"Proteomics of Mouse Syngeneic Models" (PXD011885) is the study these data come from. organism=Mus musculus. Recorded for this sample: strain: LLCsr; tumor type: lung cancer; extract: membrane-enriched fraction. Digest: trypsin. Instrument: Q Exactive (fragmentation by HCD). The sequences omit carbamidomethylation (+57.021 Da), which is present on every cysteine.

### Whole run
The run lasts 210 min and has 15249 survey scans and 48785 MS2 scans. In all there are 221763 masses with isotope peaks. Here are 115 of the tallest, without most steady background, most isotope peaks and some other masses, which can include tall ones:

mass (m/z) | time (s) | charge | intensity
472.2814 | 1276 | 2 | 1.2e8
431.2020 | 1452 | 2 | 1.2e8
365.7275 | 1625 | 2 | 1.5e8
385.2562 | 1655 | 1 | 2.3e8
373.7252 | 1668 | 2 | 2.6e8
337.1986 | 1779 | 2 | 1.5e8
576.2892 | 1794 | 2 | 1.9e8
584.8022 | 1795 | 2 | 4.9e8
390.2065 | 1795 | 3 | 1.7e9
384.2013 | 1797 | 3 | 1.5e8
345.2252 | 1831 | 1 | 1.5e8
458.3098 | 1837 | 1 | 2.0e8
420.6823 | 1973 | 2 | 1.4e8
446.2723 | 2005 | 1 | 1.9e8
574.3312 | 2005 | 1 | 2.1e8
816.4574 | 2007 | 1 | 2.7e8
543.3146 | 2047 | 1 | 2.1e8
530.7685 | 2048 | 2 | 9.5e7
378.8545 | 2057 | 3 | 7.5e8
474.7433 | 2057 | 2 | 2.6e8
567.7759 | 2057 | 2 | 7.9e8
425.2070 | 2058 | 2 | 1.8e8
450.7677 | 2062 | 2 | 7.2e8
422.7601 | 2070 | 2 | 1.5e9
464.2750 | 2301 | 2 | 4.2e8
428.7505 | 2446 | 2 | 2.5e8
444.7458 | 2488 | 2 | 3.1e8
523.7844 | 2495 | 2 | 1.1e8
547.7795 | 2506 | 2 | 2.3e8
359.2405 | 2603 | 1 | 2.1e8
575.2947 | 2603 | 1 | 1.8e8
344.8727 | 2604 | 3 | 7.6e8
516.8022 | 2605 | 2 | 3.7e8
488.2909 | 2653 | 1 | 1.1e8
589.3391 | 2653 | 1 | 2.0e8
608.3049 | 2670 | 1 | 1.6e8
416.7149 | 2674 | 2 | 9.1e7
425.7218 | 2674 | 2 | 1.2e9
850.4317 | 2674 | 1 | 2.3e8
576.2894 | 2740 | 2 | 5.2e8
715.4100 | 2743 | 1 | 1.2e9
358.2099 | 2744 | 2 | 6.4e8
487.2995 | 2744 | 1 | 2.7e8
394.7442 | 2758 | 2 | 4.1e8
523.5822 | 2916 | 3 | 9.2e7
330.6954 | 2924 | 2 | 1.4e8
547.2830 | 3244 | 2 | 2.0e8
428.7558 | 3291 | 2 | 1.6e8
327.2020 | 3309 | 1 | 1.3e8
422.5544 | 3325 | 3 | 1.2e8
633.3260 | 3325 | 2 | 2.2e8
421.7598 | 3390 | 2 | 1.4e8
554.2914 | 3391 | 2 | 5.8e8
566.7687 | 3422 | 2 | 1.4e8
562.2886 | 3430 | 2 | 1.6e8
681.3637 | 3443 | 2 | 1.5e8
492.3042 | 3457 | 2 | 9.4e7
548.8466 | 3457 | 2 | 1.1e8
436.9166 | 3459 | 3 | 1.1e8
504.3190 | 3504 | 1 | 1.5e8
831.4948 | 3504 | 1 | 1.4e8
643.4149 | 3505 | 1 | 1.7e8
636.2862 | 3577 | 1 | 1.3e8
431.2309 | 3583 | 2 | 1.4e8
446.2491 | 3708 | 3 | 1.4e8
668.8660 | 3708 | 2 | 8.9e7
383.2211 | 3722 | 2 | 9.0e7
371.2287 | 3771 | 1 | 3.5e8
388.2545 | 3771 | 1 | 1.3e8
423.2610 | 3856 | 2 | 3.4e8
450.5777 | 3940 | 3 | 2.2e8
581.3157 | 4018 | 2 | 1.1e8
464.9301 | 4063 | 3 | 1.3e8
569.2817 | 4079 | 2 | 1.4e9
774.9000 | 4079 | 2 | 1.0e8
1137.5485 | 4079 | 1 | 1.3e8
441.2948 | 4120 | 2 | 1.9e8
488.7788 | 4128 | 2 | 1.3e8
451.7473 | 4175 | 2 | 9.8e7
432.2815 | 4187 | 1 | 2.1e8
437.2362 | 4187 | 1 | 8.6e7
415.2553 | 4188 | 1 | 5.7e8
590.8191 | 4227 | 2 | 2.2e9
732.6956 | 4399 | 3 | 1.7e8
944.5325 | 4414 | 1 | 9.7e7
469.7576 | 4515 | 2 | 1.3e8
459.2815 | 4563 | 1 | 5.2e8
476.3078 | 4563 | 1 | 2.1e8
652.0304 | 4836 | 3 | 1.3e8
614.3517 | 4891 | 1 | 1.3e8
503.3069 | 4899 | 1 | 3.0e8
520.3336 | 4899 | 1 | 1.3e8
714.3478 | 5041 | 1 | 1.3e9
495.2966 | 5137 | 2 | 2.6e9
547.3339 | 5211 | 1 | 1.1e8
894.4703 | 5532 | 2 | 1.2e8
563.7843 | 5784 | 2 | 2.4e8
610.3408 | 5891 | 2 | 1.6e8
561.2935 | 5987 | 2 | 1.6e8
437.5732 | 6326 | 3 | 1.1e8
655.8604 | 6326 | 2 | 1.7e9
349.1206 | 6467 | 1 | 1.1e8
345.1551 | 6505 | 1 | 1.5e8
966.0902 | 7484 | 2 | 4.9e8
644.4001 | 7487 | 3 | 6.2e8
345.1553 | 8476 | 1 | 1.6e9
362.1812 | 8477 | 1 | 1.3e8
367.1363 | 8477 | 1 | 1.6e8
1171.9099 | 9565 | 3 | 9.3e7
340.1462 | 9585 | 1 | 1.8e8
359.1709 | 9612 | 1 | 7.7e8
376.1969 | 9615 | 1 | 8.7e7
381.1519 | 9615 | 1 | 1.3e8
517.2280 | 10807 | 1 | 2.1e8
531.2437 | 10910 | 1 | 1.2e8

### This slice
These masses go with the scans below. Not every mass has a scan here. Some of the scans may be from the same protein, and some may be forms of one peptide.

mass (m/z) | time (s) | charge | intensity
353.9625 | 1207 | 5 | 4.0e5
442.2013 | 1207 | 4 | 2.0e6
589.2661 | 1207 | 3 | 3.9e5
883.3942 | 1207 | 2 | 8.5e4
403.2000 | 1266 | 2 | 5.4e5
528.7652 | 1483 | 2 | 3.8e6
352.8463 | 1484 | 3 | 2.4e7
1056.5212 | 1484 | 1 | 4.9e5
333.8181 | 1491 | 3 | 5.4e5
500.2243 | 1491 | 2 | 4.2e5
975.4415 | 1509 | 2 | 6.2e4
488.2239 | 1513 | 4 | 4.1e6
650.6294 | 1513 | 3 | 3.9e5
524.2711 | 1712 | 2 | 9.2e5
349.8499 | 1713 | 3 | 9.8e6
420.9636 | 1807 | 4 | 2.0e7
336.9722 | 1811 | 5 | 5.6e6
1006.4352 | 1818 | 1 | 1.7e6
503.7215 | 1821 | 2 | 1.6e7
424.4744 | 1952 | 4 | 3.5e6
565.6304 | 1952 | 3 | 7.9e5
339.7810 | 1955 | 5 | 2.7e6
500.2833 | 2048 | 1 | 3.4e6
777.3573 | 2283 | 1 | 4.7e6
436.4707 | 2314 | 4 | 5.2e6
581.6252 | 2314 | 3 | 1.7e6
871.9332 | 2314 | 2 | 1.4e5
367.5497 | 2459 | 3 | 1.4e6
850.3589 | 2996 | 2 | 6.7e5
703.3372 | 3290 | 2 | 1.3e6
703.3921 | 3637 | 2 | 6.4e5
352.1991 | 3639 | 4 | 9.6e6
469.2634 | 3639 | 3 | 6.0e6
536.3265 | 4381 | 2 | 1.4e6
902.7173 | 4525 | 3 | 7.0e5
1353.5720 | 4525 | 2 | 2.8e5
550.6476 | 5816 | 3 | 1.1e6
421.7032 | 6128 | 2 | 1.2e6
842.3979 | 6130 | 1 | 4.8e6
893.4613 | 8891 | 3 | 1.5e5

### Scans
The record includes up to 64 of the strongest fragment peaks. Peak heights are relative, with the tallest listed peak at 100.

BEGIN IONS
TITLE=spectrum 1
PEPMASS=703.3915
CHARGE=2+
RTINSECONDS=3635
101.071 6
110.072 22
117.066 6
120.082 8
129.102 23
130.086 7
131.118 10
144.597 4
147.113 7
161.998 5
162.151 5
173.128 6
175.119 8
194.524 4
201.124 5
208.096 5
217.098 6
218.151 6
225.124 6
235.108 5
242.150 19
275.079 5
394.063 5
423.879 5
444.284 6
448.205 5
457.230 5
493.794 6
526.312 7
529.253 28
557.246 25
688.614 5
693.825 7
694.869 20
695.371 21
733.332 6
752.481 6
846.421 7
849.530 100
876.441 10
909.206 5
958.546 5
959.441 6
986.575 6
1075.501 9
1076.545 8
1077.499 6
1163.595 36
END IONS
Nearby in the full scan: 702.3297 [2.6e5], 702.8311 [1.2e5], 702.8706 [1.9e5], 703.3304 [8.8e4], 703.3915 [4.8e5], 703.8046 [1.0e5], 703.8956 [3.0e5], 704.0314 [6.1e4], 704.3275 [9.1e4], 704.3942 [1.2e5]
Candidate sequences:
- FSANHPLLHLTR | 99%
Matched peaks: 110.072 -> immonium H, 120.082 -> immonium F, 175.119 -> y1, 217.098 -> b2-H2O, 235.108 -> b2, 493.794 -> y8++, 526.312 -> y4, 529.253 -> a5, 557.246 -> b5, 694.869 -> precursor-NH3++, 695.371 -> precursor-NH3++ isotope, 752.481 -> y6, 849.530 -> y7, 986.575 -> y8

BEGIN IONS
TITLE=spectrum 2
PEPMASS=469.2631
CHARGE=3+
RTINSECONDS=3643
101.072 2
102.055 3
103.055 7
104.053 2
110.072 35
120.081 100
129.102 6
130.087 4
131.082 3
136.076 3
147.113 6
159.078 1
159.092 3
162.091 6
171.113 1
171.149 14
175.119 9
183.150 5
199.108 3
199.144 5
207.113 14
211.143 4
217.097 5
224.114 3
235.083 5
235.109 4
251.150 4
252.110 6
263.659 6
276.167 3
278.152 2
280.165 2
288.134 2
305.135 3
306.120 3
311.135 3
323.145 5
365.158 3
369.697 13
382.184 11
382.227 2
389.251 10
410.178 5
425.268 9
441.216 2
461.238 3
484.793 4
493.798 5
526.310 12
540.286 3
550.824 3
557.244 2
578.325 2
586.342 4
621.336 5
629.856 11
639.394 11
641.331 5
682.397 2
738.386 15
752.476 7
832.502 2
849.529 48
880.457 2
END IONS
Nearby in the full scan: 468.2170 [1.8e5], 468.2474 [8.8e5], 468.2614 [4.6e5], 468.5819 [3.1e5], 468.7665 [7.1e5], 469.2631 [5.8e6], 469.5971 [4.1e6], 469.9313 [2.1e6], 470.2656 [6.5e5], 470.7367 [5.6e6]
The same neutral mass as scan 1, in a different charge state and at about the same time. Shared peaks include that scan's b2, b5, y1, y4, y6, y7 and y8++.
Candidate sequences:
- FSANHPLLHLTR | 99%
Matched peaks: 110.072 -> immonium H, 120.081 -> immonium F, 131.082 -> SA-CO internal, 159.078 -> SA internal, 175.119 -> y1, 183.150 -> PL-CO internal, 207.113 -> a2, 211.143 -> PL internal, 217.097 -> b2-H2O, 224.114 -> NH-CO internal, 235.109 -> b2, 251.150 -> LH internal, 252.110 -> NH internal, 263.659 -> y4++, 276.167 -> y2, 278.152 -> a3, 288.134 -> b3-H2O, 323.145 -> ANH internal, 389.251 -> y3, 410.178 -> SANH internal, 425.268 -> y7++, 484.793 -> y8-H2O++, 493.798 -> y8++, 526.310 -> y4, 550.824 -> y9++, 557.244 -> b5, 586.342 -> y10++, 621.336 -> y11-NH3++, 629.856 -> y11++, 639.394 -> y5, 752.476 -> y6, 832.502 -> y7-NH3, 849.529 -> y7, 880.457 -> b8

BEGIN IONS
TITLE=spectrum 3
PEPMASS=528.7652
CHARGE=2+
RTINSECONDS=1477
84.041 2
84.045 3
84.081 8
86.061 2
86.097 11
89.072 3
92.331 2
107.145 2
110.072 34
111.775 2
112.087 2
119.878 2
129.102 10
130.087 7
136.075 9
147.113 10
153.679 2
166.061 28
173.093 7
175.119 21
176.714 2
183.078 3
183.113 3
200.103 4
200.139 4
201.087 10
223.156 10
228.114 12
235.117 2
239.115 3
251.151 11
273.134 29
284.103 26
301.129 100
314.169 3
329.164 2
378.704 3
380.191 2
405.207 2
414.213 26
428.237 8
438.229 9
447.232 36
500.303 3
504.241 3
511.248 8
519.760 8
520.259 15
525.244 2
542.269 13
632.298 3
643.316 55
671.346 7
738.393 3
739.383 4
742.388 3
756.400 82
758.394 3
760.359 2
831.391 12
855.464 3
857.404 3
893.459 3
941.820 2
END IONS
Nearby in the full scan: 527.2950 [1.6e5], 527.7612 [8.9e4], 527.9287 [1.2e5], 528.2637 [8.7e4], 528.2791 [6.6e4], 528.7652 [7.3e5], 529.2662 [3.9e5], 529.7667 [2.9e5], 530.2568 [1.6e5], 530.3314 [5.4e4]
Candidate sequences:
- YHLTHTER | 99%
Matched peaks: 84.045 -> immonium E-H2O, 86.097 -> immonium L/I, 110.072 -> immonium H, 112.087 -> immonium R-NH3, 136.075 -> immonium Y, 175.119 -> y1, 223.156 -> HL-CO internal, 239.115 -> TH internal, 251.151 -> HL internal, 273.134 -> a2, 301.129 -> b2, 378.704 -> y6++, 405.207 -> y3, 414.213 -> b3, 438.229 -> y7-H2O++, 447.232 -> y7++, 519.760 -> precursor-H2O++, 525.244 -> y4-NH3, 542.269 -> y4, 643.316 -> y5, 738.393 -> y6-H2O, 756.400 -> y6, 893.459 -> y7

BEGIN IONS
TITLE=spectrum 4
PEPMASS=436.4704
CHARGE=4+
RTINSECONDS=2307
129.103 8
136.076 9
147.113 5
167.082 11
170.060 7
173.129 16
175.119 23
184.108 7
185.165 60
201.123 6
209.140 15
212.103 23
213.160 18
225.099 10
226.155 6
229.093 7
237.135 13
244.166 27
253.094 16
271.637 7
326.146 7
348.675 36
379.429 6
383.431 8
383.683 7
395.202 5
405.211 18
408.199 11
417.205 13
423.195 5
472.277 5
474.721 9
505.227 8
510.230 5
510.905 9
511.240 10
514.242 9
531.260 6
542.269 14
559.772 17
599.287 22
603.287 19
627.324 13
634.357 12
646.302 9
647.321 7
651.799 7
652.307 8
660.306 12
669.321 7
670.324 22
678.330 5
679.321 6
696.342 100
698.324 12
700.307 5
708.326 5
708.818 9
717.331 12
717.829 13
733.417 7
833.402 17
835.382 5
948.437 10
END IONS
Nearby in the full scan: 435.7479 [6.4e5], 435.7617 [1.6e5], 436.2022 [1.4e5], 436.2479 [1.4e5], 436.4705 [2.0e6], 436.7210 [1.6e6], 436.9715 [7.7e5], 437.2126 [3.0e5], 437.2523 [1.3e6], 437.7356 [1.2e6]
Candidate sequences:
- VLPNNSGIDHPGHTER | 99%
Matched peaks: 175.119 -> y1, 184.108 -> PN-CO internal, 185.165 -> a2, 212.103 -> PN internal, 213.160 -> b2, 225.099 -> DH-CO internal, 229.093 -> NN internal, 253.094 -> DH internal, 271.637 -> y4++, 326.146 -> PNN internal, 348.675 -> y6++, 383.431 -> y14++++, 383.683 -> y14++++ isotope, 405.211 -> y3, 408.199 -> y7-H2O++, 417.205 -> y7++, 474.721 -> y8++, 510.905 -> y14+++, 511.240 -> y14+++ isotope, 531.260 -> y9++, 542.269 -> y4, 559.772 -> y10++, 599.287 -> y5, 603.287 -> y11++, 651.799 -> y12-NH3++, 652.307 -> y12-NH3++ isotope, 660.306 -> y12++, 678.330 -> y6-H2O, 679.321 -> y6-NH3, 696.342 -> y6, 708.326 -> y13-H2O++, 708.818 -> y13-NH3++, 717.331 -> y13++, 717.829 -> y13++ isotope, 833.402 -> y7, 948.437 -> y8

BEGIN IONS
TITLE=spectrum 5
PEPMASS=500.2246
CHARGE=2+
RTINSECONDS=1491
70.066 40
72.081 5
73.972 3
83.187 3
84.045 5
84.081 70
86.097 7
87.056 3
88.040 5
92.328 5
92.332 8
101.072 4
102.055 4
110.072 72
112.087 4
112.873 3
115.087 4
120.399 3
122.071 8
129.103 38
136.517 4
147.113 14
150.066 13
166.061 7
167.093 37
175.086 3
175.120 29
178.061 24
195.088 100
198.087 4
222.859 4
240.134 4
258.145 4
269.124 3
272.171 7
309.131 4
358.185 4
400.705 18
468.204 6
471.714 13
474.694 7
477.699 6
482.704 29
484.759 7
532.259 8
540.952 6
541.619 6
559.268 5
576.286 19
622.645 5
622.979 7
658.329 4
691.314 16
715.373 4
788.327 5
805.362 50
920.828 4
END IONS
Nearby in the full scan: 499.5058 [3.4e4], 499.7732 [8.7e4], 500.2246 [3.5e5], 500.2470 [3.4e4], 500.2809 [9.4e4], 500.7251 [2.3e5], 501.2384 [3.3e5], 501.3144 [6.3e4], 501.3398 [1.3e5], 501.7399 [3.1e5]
Candidate sequences:
- GHNDQSWR | 99%
Matched peaks: 84.045 -> immonium Q-NH3, 87.056 -> immonium N, 88.040 -> immonium D, 101.072 -> immonium Q, 110.072 -> immonium H, 112.087 -> immonium R-NH3, 167.093 -> a2, 175.120 -> y1, 195.088 -> b2, 309.131 -> b3, 471.714 -> y7++, 559.268 -> y4-NH3, 576.286 -> y4, 691.314 -> y5, 788.327 -> y6-NH3, 805.362 -> y6

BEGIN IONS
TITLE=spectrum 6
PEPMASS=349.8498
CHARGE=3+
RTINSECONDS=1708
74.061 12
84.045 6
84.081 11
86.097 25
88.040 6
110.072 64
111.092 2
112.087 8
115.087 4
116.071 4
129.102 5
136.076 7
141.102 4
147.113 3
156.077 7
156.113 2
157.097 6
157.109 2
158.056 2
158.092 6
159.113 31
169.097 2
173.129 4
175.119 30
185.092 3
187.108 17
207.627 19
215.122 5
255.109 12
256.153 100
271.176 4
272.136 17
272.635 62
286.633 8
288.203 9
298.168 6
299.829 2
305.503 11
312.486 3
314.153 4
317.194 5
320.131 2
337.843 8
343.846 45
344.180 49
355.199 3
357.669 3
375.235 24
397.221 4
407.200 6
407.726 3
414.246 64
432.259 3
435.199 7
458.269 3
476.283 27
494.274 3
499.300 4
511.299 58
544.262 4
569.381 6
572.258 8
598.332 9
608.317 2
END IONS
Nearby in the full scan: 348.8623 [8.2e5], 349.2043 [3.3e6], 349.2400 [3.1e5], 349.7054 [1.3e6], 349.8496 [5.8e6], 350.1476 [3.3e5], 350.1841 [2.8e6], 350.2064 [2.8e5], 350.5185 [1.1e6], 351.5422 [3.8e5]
Candidate sequences:
- DRYHTSLR | 99%
Matched peaks: 74.061 -> immonium T, 86.097 -> immonium L/I, 88.040 -> a1, 110.072 -> immonium H, 112.087 -> immonium R-NH3, 136.076 -> immonium Y, 157.109 -> y1-H2O, 158.092 -> y1-NH3, 175.119 -> y1, 255.109 -> b2-NH3, 271.176 -> y2-NH3, 272.136 -> b2, 286.633 -> b4++, 288.203 -> y2, 298.168 -> y5-H2O++, 343.846 -> precursor-H2O+++, 344.180 -> precursor-H2O+++ isotope, 375.235 -> y3, 407.200 -> a3, 435.199 -> b3, 458.269 -> y4-H2O, 476.283 -> y4, 544.262 -> a4, 572.258 -> b4

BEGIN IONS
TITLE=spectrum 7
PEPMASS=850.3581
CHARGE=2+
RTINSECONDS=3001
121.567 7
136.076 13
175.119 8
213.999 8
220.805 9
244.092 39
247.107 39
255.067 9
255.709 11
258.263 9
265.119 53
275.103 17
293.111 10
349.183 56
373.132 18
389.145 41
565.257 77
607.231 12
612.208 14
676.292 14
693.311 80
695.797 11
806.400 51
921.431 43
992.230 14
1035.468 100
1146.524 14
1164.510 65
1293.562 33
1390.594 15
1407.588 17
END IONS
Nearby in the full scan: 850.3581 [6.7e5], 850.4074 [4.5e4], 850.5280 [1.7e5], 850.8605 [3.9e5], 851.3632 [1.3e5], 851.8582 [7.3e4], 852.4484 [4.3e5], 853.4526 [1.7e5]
Candidate sequences:
- EYNEENDIQSESSR | 99%
Matched peaks: 136.076 -> immonium Y, 175.119 -> y1, 244.092 -> NE internal, 265.119 -> a2, 275.103 -> b2-H2O, 293.111 -> b2, 349.183 -> y3, 373.132 -> NEE internal, 389.145 -> b3-H2O, 565.257 -> y5, 676.292 -> y6-NH3, 693.311 -> y6, 695.797 -> y12-NH3++, 806.400 -> y7, 921.431 -> y8, 1035.468 -> y9, 1164.510 -> y10, 1293.562 -> y11, 1407.588 -> y12

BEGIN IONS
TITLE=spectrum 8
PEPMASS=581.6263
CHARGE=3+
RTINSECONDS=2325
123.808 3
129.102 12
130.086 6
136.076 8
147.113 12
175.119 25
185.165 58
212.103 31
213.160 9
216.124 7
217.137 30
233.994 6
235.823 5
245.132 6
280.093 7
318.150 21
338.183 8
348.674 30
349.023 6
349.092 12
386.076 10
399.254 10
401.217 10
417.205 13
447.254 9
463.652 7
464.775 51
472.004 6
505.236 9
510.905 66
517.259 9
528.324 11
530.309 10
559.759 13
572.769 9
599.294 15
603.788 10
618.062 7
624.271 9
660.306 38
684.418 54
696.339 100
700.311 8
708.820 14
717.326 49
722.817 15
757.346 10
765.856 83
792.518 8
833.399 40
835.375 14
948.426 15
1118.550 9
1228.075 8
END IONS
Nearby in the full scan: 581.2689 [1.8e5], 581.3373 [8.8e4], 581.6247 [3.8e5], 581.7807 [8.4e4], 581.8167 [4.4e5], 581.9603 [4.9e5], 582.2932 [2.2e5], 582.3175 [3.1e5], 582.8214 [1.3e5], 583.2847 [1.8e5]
Same neutral mass as scan 4, in a different charge state and at about the same time. Shared peaks include that scan's y6, y6++, y7, y7++, y8, y12++, y13++ and y14+++.
Candidate sequences:
- VLPNNSGIDHPGHTER | 99%
Matched peaks: 175.119 -> y1, 185.165 -> a2, 212.103 -> PN internal, 213.160 -> b2, 348.674 -> y6++, 417.205 -> y7++, 510.905 -> y14+++, 599.294 -> y5, 660.306 -> y12++, 696.339 -> y6, 708.820 -> y13-NH3++, 717.326 -> y13++, 757.346 -> y14-NH3++, 765.856 -> y14++, 833.399 -> y7, 948.426 -> y8

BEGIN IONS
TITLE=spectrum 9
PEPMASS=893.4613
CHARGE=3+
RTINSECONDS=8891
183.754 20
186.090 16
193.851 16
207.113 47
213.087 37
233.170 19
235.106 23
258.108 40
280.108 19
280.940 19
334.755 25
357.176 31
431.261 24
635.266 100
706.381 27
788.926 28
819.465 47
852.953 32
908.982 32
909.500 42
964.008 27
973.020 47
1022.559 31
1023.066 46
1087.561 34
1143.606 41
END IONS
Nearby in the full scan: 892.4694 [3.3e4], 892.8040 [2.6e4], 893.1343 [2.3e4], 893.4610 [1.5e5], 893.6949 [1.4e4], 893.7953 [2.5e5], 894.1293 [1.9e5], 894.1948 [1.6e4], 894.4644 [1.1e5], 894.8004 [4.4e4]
Candidate sequences:
- (ac)-TSFQEVQLQTSNFAHVIFQNVAK | 90%
Matched peaks: 207.113 -> SF-CO internal, 213.087 -> b2-H2O, 235.106 -> SF internal, 258.108 -> QE internal, 357.176 -> QEV internal, 431.261 -> y4, 635.266 -> b5, 706.381 -> y6, 819.465 -> y7, 908.982 -> y16++, 964.008 -> y17-H2O++, 973.020 -> y17++, 1022.559 -> y18++, 1023.066 -> y18++ isotope

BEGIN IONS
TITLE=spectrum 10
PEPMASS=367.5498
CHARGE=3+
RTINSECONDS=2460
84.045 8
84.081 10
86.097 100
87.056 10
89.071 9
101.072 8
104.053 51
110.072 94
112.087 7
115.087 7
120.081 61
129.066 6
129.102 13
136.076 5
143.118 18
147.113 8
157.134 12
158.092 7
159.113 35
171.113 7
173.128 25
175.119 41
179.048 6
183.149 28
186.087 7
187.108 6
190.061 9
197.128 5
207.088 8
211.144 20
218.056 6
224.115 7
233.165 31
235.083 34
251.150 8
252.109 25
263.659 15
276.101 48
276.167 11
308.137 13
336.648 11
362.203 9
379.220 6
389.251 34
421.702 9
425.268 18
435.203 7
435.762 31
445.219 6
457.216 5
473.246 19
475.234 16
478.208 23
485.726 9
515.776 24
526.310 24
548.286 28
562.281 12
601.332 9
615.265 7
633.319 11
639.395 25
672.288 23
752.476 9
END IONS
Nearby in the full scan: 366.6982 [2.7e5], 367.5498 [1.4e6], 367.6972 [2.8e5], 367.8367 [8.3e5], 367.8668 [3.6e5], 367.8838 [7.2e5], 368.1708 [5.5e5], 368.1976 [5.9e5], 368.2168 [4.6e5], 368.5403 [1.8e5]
Against scan 2, the neutral mass is about 305.14 Da lighter. The peaks in common include scan 2's y1, y2, y3, y4, y4++, y5, y6 and y7++. Moved by the same mass: scan 2's b5 to 252.109 (b2 here).
Candidate sequences:
- NHPLLHLTR | 99%
Matched peaks: 86.097 -> immonium L/I, 87.056 -> a1, 110.072 -> immonium H, 112.087 -> immonium R-NH3, 158.092 -> y1-NH3, 175.119 -> y1, 224.115 -> a2, 235.083 -> b2-NH3, 252.109 -> b2, 263.659 -> y4++, 276.167 -> y2, 389.251 -> y3, 425.268 -> y7++, 445.219 -> b4-NH3, 526.310 -> y4, 639.395 -> y5, 752.476 -> y6

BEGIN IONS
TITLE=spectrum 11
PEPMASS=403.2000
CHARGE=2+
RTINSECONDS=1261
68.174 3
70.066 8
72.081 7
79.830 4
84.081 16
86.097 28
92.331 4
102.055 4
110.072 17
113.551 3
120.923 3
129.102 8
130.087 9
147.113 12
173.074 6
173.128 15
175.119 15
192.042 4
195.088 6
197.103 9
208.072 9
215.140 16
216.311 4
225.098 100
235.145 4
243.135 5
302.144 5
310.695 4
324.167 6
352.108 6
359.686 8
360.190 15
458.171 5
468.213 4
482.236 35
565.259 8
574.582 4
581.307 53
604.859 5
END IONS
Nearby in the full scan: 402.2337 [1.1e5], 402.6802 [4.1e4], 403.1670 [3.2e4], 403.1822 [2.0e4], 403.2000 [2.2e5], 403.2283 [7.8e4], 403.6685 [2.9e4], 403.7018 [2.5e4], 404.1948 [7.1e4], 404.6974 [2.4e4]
Candidate sequences:
- SHVYSGR | 90%
Matched peaks: 72.081 -> immonium V, 110.072 -> immonium H, 175.119 -> y1, 197.103 -> a2, 225.098 -> b2, 302.144 -> y3-NH3, 324.167 -> b3, 359.686 -> y6++, 482.236 -> y4, 581.307 -> y5

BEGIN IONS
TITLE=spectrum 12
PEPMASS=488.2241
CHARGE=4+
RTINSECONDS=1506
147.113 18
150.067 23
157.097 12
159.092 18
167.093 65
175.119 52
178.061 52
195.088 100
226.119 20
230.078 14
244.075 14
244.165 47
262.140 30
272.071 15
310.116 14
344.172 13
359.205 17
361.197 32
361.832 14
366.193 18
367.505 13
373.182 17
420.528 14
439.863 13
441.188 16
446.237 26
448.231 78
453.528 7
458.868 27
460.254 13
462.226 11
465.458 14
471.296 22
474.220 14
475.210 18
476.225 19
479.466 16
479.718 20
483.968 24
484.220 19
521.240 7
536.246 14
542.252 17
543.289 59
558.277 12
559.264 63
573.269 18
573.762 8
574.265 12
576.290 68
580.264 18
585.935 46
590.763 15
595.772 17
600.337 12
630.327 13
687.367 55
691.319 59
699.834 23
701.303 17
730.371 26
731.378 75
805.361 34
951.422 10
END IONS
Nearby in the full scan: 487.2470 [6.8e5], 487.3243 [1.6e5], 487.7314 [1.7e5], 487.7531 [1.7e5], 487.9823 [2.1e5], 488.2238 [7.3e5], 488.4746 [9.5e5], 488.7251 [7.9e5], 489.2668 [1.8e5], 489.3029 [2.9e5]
Against scan 5, the neutral mass is about 950.43 Da heavier. The peaks in common include scan 5's b2, y1, y4, y5 and y6.
Candidate sequences:
- GHDNQSRRGHNDQSWR | 90%
Matched peaks: 159.092 -> immonium W, 167.093 -> a2, 175.119 -> y1, 195.088 -> b2, 230.078 -> DN internal, 310.116 -> b3, 344.172 -> y2-NH3, 361.197 -> y2, 420.528 -> b11+++, 448.231 -> y3, 458.868 -> b12+++, 476.225 -> b8++, 483.968 -> precursor-NH3++++, 484.220 -> precursor-NH3++++ isotope, 558.277 -> y4-H2O, 559.264 -> y4-NH3, 573.269 -> b10++, 576.290 -> y4, 585.935 -> y14+++, 691.319 -> y5, 699.834 -> y11++, 805.361 -> y6

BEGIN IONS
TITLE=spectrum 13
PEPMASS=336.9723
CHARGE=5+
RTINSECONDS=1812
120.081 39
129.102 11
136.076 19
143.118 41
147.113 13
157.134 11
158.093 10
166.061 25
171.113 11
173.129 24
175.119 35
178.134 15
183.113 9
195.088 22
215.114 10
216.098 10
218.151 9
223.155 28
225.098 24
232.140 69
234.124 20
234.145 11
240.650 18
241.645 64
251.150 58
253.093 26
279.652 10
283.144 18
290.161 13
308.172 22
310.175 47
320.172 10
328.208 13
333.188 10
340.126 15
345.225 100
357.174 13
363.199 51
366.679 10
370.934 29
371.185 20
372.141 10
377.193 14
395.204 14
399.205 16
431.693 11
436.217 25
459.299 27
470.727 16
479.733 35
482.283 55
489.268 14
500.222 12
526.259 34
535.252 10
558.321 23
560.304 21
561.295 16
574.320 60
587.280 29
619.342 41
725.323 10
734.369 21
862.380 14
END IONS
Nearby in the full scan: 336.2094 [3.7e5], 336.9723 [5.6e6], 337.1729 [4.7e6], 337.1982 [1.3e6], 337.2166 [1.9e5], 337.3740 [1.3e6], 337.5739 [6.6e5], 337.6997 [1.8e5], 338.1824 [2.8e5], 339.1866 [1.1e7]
Candidate sequences:
- SLHGLSQSHDHHIGR | 99%
Matched peaks: 143.118 -> GL-CO internal, 158.093 -> y1-NH3, 171.113 -> GL internal, 173.129 -> a2, 175.119 -> y1, 183.113 -> b2-H2O, 195.088 -> HG internal, 215.114 -> y2-NH3, 216.098 -> SQ internal, 223.155 -> LH-CO internal, 225.098 -> SH internal, 232.140 -> y2, 241.645 -> y4++, 251.150 -> LH internal, 253.093 -> HD internal, 308.172 -> LHG internal, 310.175 -> y5++, 320.172 -> b3-H2O, 340.126 -> SHD internal, 345.225 -> y3, 377.193 -> b4-H2O, 395.204 -> b4, 436.217 -> y7++, 470.727 -> y8-H2O++, 479.733 -> y8++, 482.283 -> y4, 535.252 -> y9-NH3++, 587.280 -> y10++, 619.342 -> y5, 734.369 -> y6

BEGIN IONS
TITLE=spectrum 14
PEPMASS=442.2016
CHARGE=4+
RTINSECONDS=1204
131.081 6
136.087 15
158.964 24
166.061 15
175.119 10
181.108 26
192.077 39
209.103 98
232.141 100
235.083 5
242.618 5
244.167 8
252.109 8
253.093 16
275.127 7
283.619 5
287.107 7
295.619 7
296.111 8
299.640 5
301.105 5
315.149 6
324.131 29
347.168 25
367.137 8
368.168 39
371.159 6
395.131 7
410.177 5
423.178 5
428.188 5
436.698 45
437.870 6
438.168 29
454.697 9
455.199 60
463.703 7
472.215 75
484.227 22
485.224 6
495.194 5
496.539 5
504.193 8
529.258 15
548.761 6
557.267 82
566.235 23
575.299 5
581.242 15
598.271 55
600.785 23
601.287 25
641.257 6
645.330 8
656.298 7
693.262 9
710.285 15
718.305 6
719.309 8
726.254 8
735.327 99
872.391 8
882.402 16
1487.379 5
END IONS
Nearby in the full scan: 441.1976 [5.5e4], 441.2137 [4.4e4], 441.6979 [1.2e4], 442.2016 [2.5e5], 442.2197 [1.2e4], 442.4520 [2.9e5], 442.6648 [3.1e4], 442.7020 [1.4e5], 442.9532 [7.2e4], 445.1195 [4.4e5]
Candidate sequences:
- AHDNQSGLAHHNHDGR | 99%
Matched peaks: 175.119 -> y1, 181.108 -> a2, 209.103 -> b2, 232.141 -> y2, 242.618 -> y4++, 252.109 -> HN internal, 253.093 -> HD internal, 275.127 -> HH internal, 283.619 -> b5++, 299.640 -> y5++, 315.149 -> y8+++, 324.131 -> b3, 347.168 -> y3, 367.137 -> HDN internal, 368.168 -> y6++, 410.177 -> a4, 428.188 -> b12+++, 436.698 -> y7++, 438.168 -> b4, 463.703 -> y8-NH3++, 472.215 -> y8++, 484.227 -> y4, 495.194 -> HDNQ internal, 504.193 -> HNHD internal, 548.761 -> y10-NH3++, 557.267 -> y10++, 566.235 -> b5, 581.242 -> y5-NH3, 598.271 -> y5, 600.785 -> y11++, 601.287 -> y11++ isotope, 656.298 -> y12-NH3++, 693.262 -> b7-NH3, 710.285 -> b7, 718.305 -> y6-NH3, 735.327 -> y6, 872.391 -> y7

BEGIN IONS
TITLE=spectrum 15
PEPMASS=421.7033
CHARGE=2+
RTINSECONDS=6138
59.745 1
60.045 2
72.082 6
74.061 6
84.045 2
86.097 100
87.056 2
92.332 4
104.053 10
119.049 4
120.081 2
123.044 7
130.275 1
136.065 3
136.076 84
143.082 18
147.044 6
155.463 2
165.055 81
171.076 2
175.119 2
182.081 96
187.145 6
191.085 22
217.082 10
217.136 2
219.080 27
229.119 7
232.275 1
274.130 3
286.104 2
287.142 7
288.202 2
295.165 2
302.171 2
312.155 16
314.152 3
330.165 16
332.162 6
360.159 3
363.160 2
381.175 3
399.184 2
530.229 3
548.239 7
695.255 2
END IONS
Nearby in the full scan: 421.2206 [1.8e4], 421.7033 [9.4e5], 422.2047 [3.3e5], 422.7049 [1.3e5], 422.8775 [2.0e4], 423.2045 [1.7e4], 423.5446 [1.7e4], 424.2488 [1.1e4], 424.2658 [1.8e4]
Candidate sequences:
- SMLDTLY | 95%
Matched peaks: 60.045 -> a1, 74.061 -> immonium T, 86.097 -> immonium L/I, 104.053 -> immonium M, 136.076 -> immonium Y, 182.081 -> y1, 191.085 -> a2, 217.082 -> DT internal, 219.080 -> b2, 229.119 -> LD internal, 295.165 -> y2, 312.155 -> LDT-H2O internal, 314.152 -> b3-H2O, 330.165 -> LDT internal, 332.162 -> b3, 360.159 -> MLD internal, 530.229 -> b5-H2O, 548.239 -> b5

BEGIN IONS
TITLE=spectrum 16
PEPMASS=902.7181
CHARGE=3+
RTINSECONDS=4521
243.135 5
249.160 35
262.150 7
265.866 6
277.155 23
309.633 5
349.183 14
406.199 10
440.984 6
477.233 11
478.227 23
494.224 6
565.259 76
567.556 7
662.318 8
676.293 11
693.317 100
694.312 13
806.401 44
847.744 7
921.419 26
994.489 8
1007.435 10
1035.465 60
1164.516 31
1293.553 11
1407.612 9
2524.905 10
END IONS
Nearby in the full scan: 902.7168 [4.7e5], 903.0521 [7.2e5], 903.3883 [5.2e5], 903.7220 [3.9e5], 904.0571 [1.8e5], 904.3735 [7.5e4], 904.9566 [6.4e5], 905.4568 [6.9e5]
Against scan 7, the neutral mass is about 1006.43 Da heavier. Recurring here: that scan's y5, y6, y7, y8, y9, y10, y11 and y12.
Candidate sequences:
- YLEAANSEEEYNEENDIQSESSR | 99%
Matched peaks: 243.135 -> LE internal, 249.160 -> a2, 262.150 -> y2, 277.155 -> b2, 349.183 -> y3, 406.199 -> b3, 477.233 -> b4, 478.227 -> y4, 565.259 -> y5, 662.318 -> b6, 676.293 -> y6-NH3, 693.317 -> y6, 806.401 -> y7, 921.419 -> y8, 1007.435 -> b9, 1035.465 -> y9, 1164.516 -> y10, 1293.553 -> y11, 1407.612 -> y12

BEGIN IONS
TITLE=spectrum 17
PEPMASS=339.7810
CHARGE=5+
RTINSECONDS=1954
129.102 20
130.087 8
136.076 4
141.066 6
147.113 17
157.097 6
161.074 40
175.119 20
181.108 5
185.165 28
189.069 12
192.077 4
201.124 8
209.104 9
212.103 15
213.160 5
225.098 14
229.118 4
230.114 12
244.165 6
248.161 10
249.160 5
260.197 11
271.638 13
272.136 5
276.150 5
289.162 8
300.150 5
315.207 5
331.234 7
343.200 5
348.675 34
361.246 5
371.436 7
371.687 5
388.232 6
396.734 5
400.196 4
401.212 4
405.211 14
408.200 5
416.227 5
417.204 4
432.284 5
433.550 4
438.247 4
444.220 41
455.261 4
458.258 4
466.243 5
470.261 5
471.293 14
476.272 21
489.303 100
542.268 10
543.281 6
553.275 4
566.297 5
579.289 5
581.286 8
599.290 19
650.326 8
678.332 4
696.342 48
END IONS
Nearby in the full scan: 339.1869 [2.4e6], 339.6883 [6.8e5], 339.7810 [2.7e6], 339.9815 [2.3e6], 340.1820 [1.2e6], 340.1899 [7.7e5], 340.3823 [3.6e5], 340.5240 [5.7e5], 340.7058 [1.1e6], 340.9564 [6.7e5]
Candidate sequences:
- VLPSHSGIAHPGHTER | 99%
Matched peaks: 175.119 -> y1, 185.165 -> a2, 213.160 -> b2, 271.638 -> y4++, 300.150 -> y5++, 348.675 -> y6++, 405.211 -> y3, 408.200 -> y7-H2O++, 417.204 -> y7++, 433.550 -> y12+++, 542.268 -> y4, 579.289 -> PSHSGI internal, 581.286 -> y11++, 599.290 -> y5, 678.332 -> y6-H2O, 696.342 -> y6

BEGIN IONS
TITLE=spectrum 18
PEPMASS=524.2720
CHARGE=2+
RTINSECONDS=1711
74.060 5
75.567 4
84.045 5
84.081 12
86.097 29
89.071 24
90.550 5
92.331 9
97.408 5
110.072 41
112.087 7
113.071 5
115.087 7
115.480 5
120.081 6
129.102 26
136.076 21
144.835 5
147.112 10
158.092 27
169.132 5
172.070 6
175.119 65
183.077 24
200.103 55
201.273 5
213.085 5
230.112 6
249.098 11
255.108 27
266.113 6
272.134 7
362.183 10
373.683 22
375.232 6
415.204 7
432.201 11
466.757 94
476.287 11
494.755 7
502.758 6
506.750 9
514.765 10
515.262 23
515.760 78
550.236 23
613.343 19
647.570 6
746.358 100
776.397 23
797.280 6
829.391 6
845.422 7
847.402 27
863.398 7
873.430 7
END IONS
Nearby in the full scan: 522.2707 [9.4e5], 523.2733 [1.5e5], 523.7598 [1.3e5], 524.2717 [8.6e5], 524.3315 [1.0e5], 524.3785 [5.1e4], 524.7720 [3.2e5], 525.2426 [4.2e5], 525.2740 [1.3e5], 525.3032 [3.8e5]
Same neutral mass as scan 6, in a different charge state and at about the same time. The peaks in common include scan 6's b2, y1, y3 and y4.
Candidate sequences:
- DRYHTSLR | 99%
Matched peaks: 74.060 -> immonium T, 86.097 -> immonium L/I, 110.072 -> immonium H, 112.087 -> immonium R-NH3, 136.076 -> immonium Y, 158.092 -> y1-NH3, 175.119 -> y1, 255.108 -> b2-NH3, 272.134 -> b2, 375.232 -> y3, 466.757 -> y7++, 476.287 -> y4, 515.262 -> precursor-H2O++, 515.760 -> precursor-NH3++, 613.343 -> y5, 776.397 -> y6, 845.422 -> a7, 873.430 -> b7

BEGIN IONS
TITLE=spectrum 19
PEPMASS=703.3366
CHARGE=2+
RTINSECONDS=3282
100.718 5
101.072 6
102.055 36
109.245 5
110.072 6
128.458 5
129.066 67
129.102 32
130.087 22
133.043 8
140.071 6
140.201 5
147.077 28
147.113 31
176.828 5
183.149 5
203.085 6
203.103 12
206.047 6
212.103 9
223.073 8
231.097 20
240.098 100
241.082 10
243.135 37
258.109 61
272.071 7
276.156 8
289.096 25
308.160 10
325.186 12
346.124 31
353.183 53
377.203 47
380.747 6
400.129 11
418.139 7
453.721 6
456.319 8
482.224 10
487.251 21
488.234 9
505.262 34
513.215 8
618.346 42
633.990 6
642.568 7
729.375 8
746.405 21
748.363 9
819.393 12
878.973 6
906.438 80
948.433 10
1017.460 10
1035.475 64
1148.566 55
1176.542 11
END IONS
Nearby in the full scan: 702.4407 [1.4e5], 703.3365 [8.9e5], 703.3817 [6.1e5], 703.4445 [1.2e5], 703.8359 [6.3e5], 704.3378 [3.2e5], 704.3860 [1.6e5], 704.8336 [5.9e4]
Candidate sequences:
- EQLECQLQTEK | 99%
Matched peaks: 101.072 -> immonium Q, 102.055 -> a1, 129.102 -> y1-H2O, 130.087 -> y1-NH3, 133.043 -> immonium C(cam), 147.113 -> y1, 203.103 -> TE-CO internal, 231.097 -> TE internal, 240.098 -> b2-H2O, 241.082 -> b2-NH3, 243.135 -> LE internal, 258.109 -> b2, 276.156 -> y2, 289.096 -> CQ internal, 353.183 -> b3-H2O, 377.203 -> y3, 400.129 -> ECQ-H2O internal, 418.139 -> ECQ internal, 453.721 -> y7++, 482.224 -> b4-H2O, 487.251 -> y4-H2O, 488.234 -> y4-NH3, 505.262 -> y4, 618.346 -> y5, 729.375 -> y6-NH3, 746.405 -> y6, 906.438 -> y7, 1017.460 -> y8-H2O, 1035.475 -> y8, 1148.566 -> y9

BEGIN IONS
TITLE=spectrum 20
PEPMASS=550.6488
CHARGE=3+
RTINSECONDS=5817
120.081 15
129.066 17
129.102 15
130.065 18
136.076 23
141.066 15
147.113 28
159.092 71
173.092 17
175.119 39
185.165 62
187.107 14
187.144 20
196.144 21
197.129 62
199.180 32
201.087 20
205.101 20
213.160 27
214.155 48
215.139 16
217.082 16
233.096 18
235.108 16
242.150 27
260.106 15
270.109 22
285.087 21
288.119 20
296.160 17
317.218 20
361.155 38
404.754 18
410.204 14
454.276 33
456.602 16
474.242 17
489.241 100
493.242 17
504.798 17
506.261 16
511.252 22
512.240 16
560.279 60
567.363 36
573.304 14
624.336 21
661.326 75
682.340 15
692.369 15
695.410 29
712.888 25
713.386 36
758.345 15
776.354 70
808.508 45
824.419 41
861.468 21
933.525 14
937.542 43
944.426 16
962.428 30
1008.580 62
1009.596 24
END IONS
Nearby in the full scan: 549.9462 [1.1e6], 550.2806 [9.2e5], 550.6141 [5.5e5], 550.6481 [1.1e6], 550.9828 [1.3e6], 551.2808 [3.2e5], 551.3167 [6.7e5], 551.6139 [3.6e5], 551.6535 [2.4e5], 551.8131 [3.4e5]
Candidate sequences:
- QLADTLAELQLHAVK | 99%
Matched peaks: 129.102 -> y1-H2O, 147.113 -> y1, 214.155 -> a2, 242.150 -> b2, 270.109 -> ADT-H2O internal, 288.119 -> ADT internal, 296.160 -> b3-NH3, 317.218 -> y3, 404.754 -> y7++, 410.204 -> b4-H2O, 454.276 -> y4, 504.798 -> y9++, 511.252 -> b5-H2O, 512.240 -> b5-NH3, 567.363 -> y5, 624.336 -> b6-H2O, 695.410 -> y6, 713.386 -> b7, 808.508 -> y7, 824.419 -> b8-H2O, 937.542 -> y8, 1008.580 -> y9
Looks chimeric with: LVTMQIWDTAGQER, 3+, precursor 549.95. Ions: 175.119 -> y1, 213.160 -> b2, 489.241 -> y4, 560.279 -> y5, 573.304 -> b5, 661.326 -> y6, 776.354 -> y7, 962.428 -> y8

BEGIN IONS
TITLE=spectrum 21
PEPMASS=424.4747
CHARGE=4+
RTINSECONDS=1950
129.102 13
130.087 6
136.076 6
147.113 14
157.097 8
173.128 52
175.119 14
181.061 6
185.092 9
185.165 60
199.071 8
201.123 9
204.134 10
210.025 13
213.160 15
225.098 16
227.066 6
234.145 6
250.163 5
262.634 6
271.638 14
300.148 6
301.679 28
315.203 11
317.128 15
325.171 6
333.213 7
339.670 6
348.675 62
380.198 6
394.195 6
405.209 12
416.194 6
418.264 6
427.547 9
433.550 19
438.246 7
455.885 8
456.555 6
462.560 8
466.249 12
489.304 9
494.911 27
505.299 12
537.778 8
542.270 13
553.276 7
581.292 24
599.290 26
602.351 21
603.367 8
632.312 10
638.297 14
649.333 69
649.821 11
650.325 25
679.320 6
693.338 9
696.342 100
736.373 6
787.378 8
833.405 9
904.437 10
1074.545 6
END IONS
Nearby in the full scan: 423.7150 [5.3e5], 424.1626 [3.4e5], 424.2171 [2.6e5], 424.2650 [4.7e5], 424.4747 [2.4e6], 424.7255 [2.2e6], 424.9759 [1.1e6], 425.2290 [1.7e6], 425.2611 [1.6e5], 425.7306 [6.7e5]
The same neutral mass as scan 17, at another charge and at about the same time. Shared peaks include that scan's y4, y4++, y5, y5++, y6, y6++, y11++ and y12+++.
Candidate sequences:
- VLPSHSGIAHPGHTER | 99%
Matched peaks: 157.097 -> PS-CO internal, 175.119 -> y1, 185.092 -> PS internal, 185.165 -> a2, 213.160 -> b2, 225.098 -> SH internal, 262.634 -> y4-H2O++, 271.638 -> y4++, 300.148 -> y5++, 339.670 -> y6-H2O++, 348.675 -> y6++, 405.209 -> y3, 433.550 -> y12+++, 462.560 -> y13+++, 494.911 -> y14+++, 537.778 -> y10++, 542.270 -> y4, 581.292 -> y11++, 599.290 -> y5, 649.821 -> y12++, 679.320 -> y6-NH3, 693.338 -> y13++, 696.342 -> y6, 833.405 -> y7, 904.437 -> y8, 1074.545 -> y10

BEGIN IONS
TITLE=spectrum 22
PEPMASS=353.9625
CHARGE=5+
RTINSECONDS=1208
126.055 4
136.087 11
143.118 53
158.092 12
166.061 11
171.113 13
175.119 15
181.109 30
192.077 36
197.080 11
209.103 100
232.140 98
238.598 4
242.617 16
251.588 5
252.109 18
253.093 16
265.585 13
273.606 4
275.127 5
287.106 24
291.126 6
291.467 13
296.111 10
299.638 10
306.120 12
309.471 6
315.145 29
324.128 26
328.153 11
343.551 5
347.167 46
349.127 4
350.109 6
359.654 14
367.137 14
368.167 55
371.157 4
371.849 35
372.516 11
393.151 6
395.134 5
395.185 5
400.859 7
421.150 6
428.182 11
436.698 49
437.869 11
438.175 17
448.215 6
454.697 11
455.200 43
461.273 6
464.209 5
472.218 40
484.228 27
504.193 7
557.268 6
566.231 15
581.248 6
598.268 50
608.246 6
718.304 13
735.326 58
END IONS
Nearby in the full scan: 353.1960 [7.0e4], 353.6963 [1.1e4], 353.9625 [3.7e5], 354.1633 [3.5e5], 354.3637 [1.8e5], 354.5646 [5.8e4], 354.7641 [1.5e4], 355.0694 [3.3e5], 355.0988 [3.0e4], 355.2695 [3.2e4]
Same neutral mass as scan 14, in a different charge state and at about the same time. Recurring here: that scan's y5, y5++, y6, y6++, y7++, y8++, y8+++ and y10++.
Candidate sequences:
- AHDNQSGLAHHNHDGR | 99%
Matched peaks: 143.118 -> GL-CO internal, 158.092 -> y1-NH3, 171.113 -> GL internal, 175.119 -> y1, 181.109 -> a2, 209.103 -> b2, 232.140 -> y2, 242.617 -> y4++, 252.109 -> HN internal, 253.093 -> HD internal, 275.127 -> HH internal, 291.126 -> y5-NH3++, 291.467 -> y7+++, 299.638 -> y5++, 306.120 -> b3-H2O, 315.145 -> y8+++, 324.128 -> b3, 347.167 -> y3, 359.654 -> y6-NH3++, 367.137 -> HDN internal, 368.167 -> y6++, 371.849 -> y10+++, 400.859 -> y11+++, 421.150 -> b4-NH3, 428.182 -> y7-NH3++, 436.698 -> y7++, 438.175 -> b4, 472.218 -> y8++, 484.228 -> y4, 504.193 -> HNHD internal, 557.268 -> y10++, 566.231 -> b5, 581.248 -> y5-NH3, 598.268 -> y5, 718.304 -> y6-NH3, 735.326 -> y6

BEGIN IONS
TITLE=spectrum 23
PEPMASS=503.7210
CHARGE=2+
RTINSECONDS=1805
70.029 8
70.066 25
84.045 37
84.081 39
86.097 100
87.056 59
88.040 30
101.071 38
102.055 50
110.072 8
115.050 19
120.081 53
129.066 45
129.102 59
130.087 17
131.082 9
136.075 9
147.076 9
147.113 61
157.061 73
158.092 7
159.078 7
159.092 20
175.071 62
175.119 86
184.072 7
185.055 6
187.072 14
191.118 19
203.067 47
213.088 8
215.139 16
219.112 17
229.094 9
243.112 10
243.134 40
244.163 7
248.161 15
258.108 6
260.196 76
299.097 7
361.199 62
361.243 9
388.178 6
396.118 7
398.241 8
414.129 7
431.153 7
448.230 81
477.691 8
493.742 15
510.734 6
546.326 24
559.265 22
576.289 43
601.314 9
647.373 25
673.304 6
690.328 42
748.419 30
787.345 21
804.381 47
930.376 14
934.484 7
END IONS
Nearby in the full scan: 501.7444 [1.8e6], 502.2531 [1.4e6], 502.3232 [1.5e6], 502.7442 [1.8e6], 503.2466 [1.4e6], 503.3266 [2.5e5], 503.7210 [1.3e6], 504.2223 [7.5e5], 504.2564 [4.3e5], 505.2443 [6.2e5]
Candidate sequences:
- SDNNQSWR | 99%
Matched peaks: 84.045 -> immonium Q-NH3, 87.056 -> immonium N, 88.040 -> immonium D, 101.071 -> immonium Q, 158.092 -> y1-NH3, 159.092 -> immonium W, 175.071 -> a2, 175.119 -> y1, 185.055 -> b2-H2O, 203.067 -> b2, 299.097 -> b3-H2O, 361.199 -> y2, 414.129 -> b4-NH3, 431.153 -> b4, 448.230 -> y3, 559.265 -> y4-NH3, 576.289 -> y4, 673.304 -> y5-NH3, 690.328 -> y5, 787.345 -> y6-NH3, 804.381 -> y6

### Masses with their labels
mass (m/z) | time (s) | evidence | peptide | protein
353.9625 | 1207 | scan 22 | AHDNQSGLAHHNHDGR | Ott
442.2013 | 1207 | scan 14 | AHDNQSGLAHHNHDGR | Ott
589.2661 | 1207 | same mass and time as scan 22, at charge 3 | AHDNQSGLAHHNHDGR | Ott
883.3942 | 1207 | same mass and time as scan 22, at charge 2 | AHDNQSGLAHHNHDGR | Ott
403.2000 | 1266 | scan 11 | SHVYSGR | Ott
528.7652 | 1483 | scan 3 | YHLTHTER | Ott
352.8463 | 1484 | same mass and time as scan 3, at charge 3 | YHLTHTER | Ott
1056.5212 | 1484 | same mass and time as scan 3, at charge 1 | YHLTHTER | Ott
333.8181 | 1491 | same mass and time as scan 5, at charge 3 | GHNDQSWR | Ott
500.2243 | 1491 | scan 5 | GHNDQSWR | Ott
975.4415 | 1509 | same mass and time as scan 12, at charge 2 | GHDNQSRRGHNDQSWR | a variant or close relative of Ott
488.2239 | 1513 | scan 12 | GHDNQSRRGHNDQSWR | a variant or close relative of Ott
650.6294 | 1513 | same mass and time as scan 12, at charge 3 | GHDNQSRRGHNDQSWR | a variant or close relative of Ott
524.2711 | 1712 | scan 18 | DRYHTSLR | Ott
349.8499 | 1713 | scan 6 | DRYHTSLR | Ott
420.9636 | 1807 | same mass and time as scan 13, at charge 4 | SLHGLSQSHDHHIGR | Ott
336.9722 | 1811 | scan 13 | SLHGLSQSHDHHIGR | Ott
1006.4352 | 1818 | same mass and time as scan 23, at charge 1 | SDNNQSWR | Ott
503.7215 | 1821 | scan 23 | SDNNQSWR | Ott
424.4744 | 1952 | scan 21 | VLPSHSGIAHPGHTER | a variant or close relative of Ott
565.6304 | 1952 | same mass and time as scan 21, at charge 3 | VLPSHSGIAHPGHTER | a variant or close relative of Ott
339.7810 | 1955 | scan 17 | VLPSHSGIAHPGHTER | a variant or close relative of Ott
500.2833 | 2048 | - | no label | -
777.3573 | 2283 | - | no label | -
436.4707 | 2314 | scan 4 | VLPNNSGIDHPGHTER | a variant or close relative of Ott
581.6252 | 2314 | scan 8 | VLPNNSGIDHPGHTER | a variant or close relative of Ott
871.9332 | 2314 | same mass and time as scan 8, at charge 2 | VLPNNSGIDHPGHTER | a variant or close relative of Ott
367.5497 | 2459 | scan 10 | NHPLLHLTR | Ott
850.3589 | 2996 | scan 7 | EYNEENDIQSESSR | Ott
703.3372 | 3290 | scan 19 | EQLECQLQTEK | Tax1bp1
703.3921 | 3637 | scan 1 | FSANHPLLHLTR | Ott
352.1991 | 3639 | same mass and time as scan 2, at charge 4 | FSANHPLLHLTR | Ott
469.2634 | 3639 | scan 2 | FSANHPLLHLTR | Ott
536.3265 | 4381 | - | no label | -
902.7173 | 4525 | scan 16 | YLEAANSEEEYNEENDIQSESSR | Ott
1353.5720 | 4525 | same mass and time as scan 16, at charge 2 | YLEAANSEEEYNEENDIQSESSR | Ott
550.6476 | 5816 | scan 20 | QLADTLAELQLHAVK | Tax1bp1
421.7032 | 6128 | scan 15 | SMLDTLY | Ott
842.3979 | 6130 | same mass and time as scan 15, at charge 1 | SMLDTLY | Ott
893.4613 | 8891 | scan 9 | (ac)-TSFQEVQLQTSNFAHVIFQNVAK | Tax1bp1

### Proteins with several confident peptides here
- Scans 1, 2, 3, 4, 5, 6, 7, 8, 10, 11, 12, 13, 14, 15, 16, 17, 18, 21, 22 and 23: 15 peptides of Ott protein (Ott, Q62012) or of its close relatives.
- Scans 9, 19 and 20: 3 peptides of Tax1-binding protein 1 homolog (Tax1bp1, Q3UKC1). These scans cover residues 2-24, 267-277 and 404-418 of its 814 residues.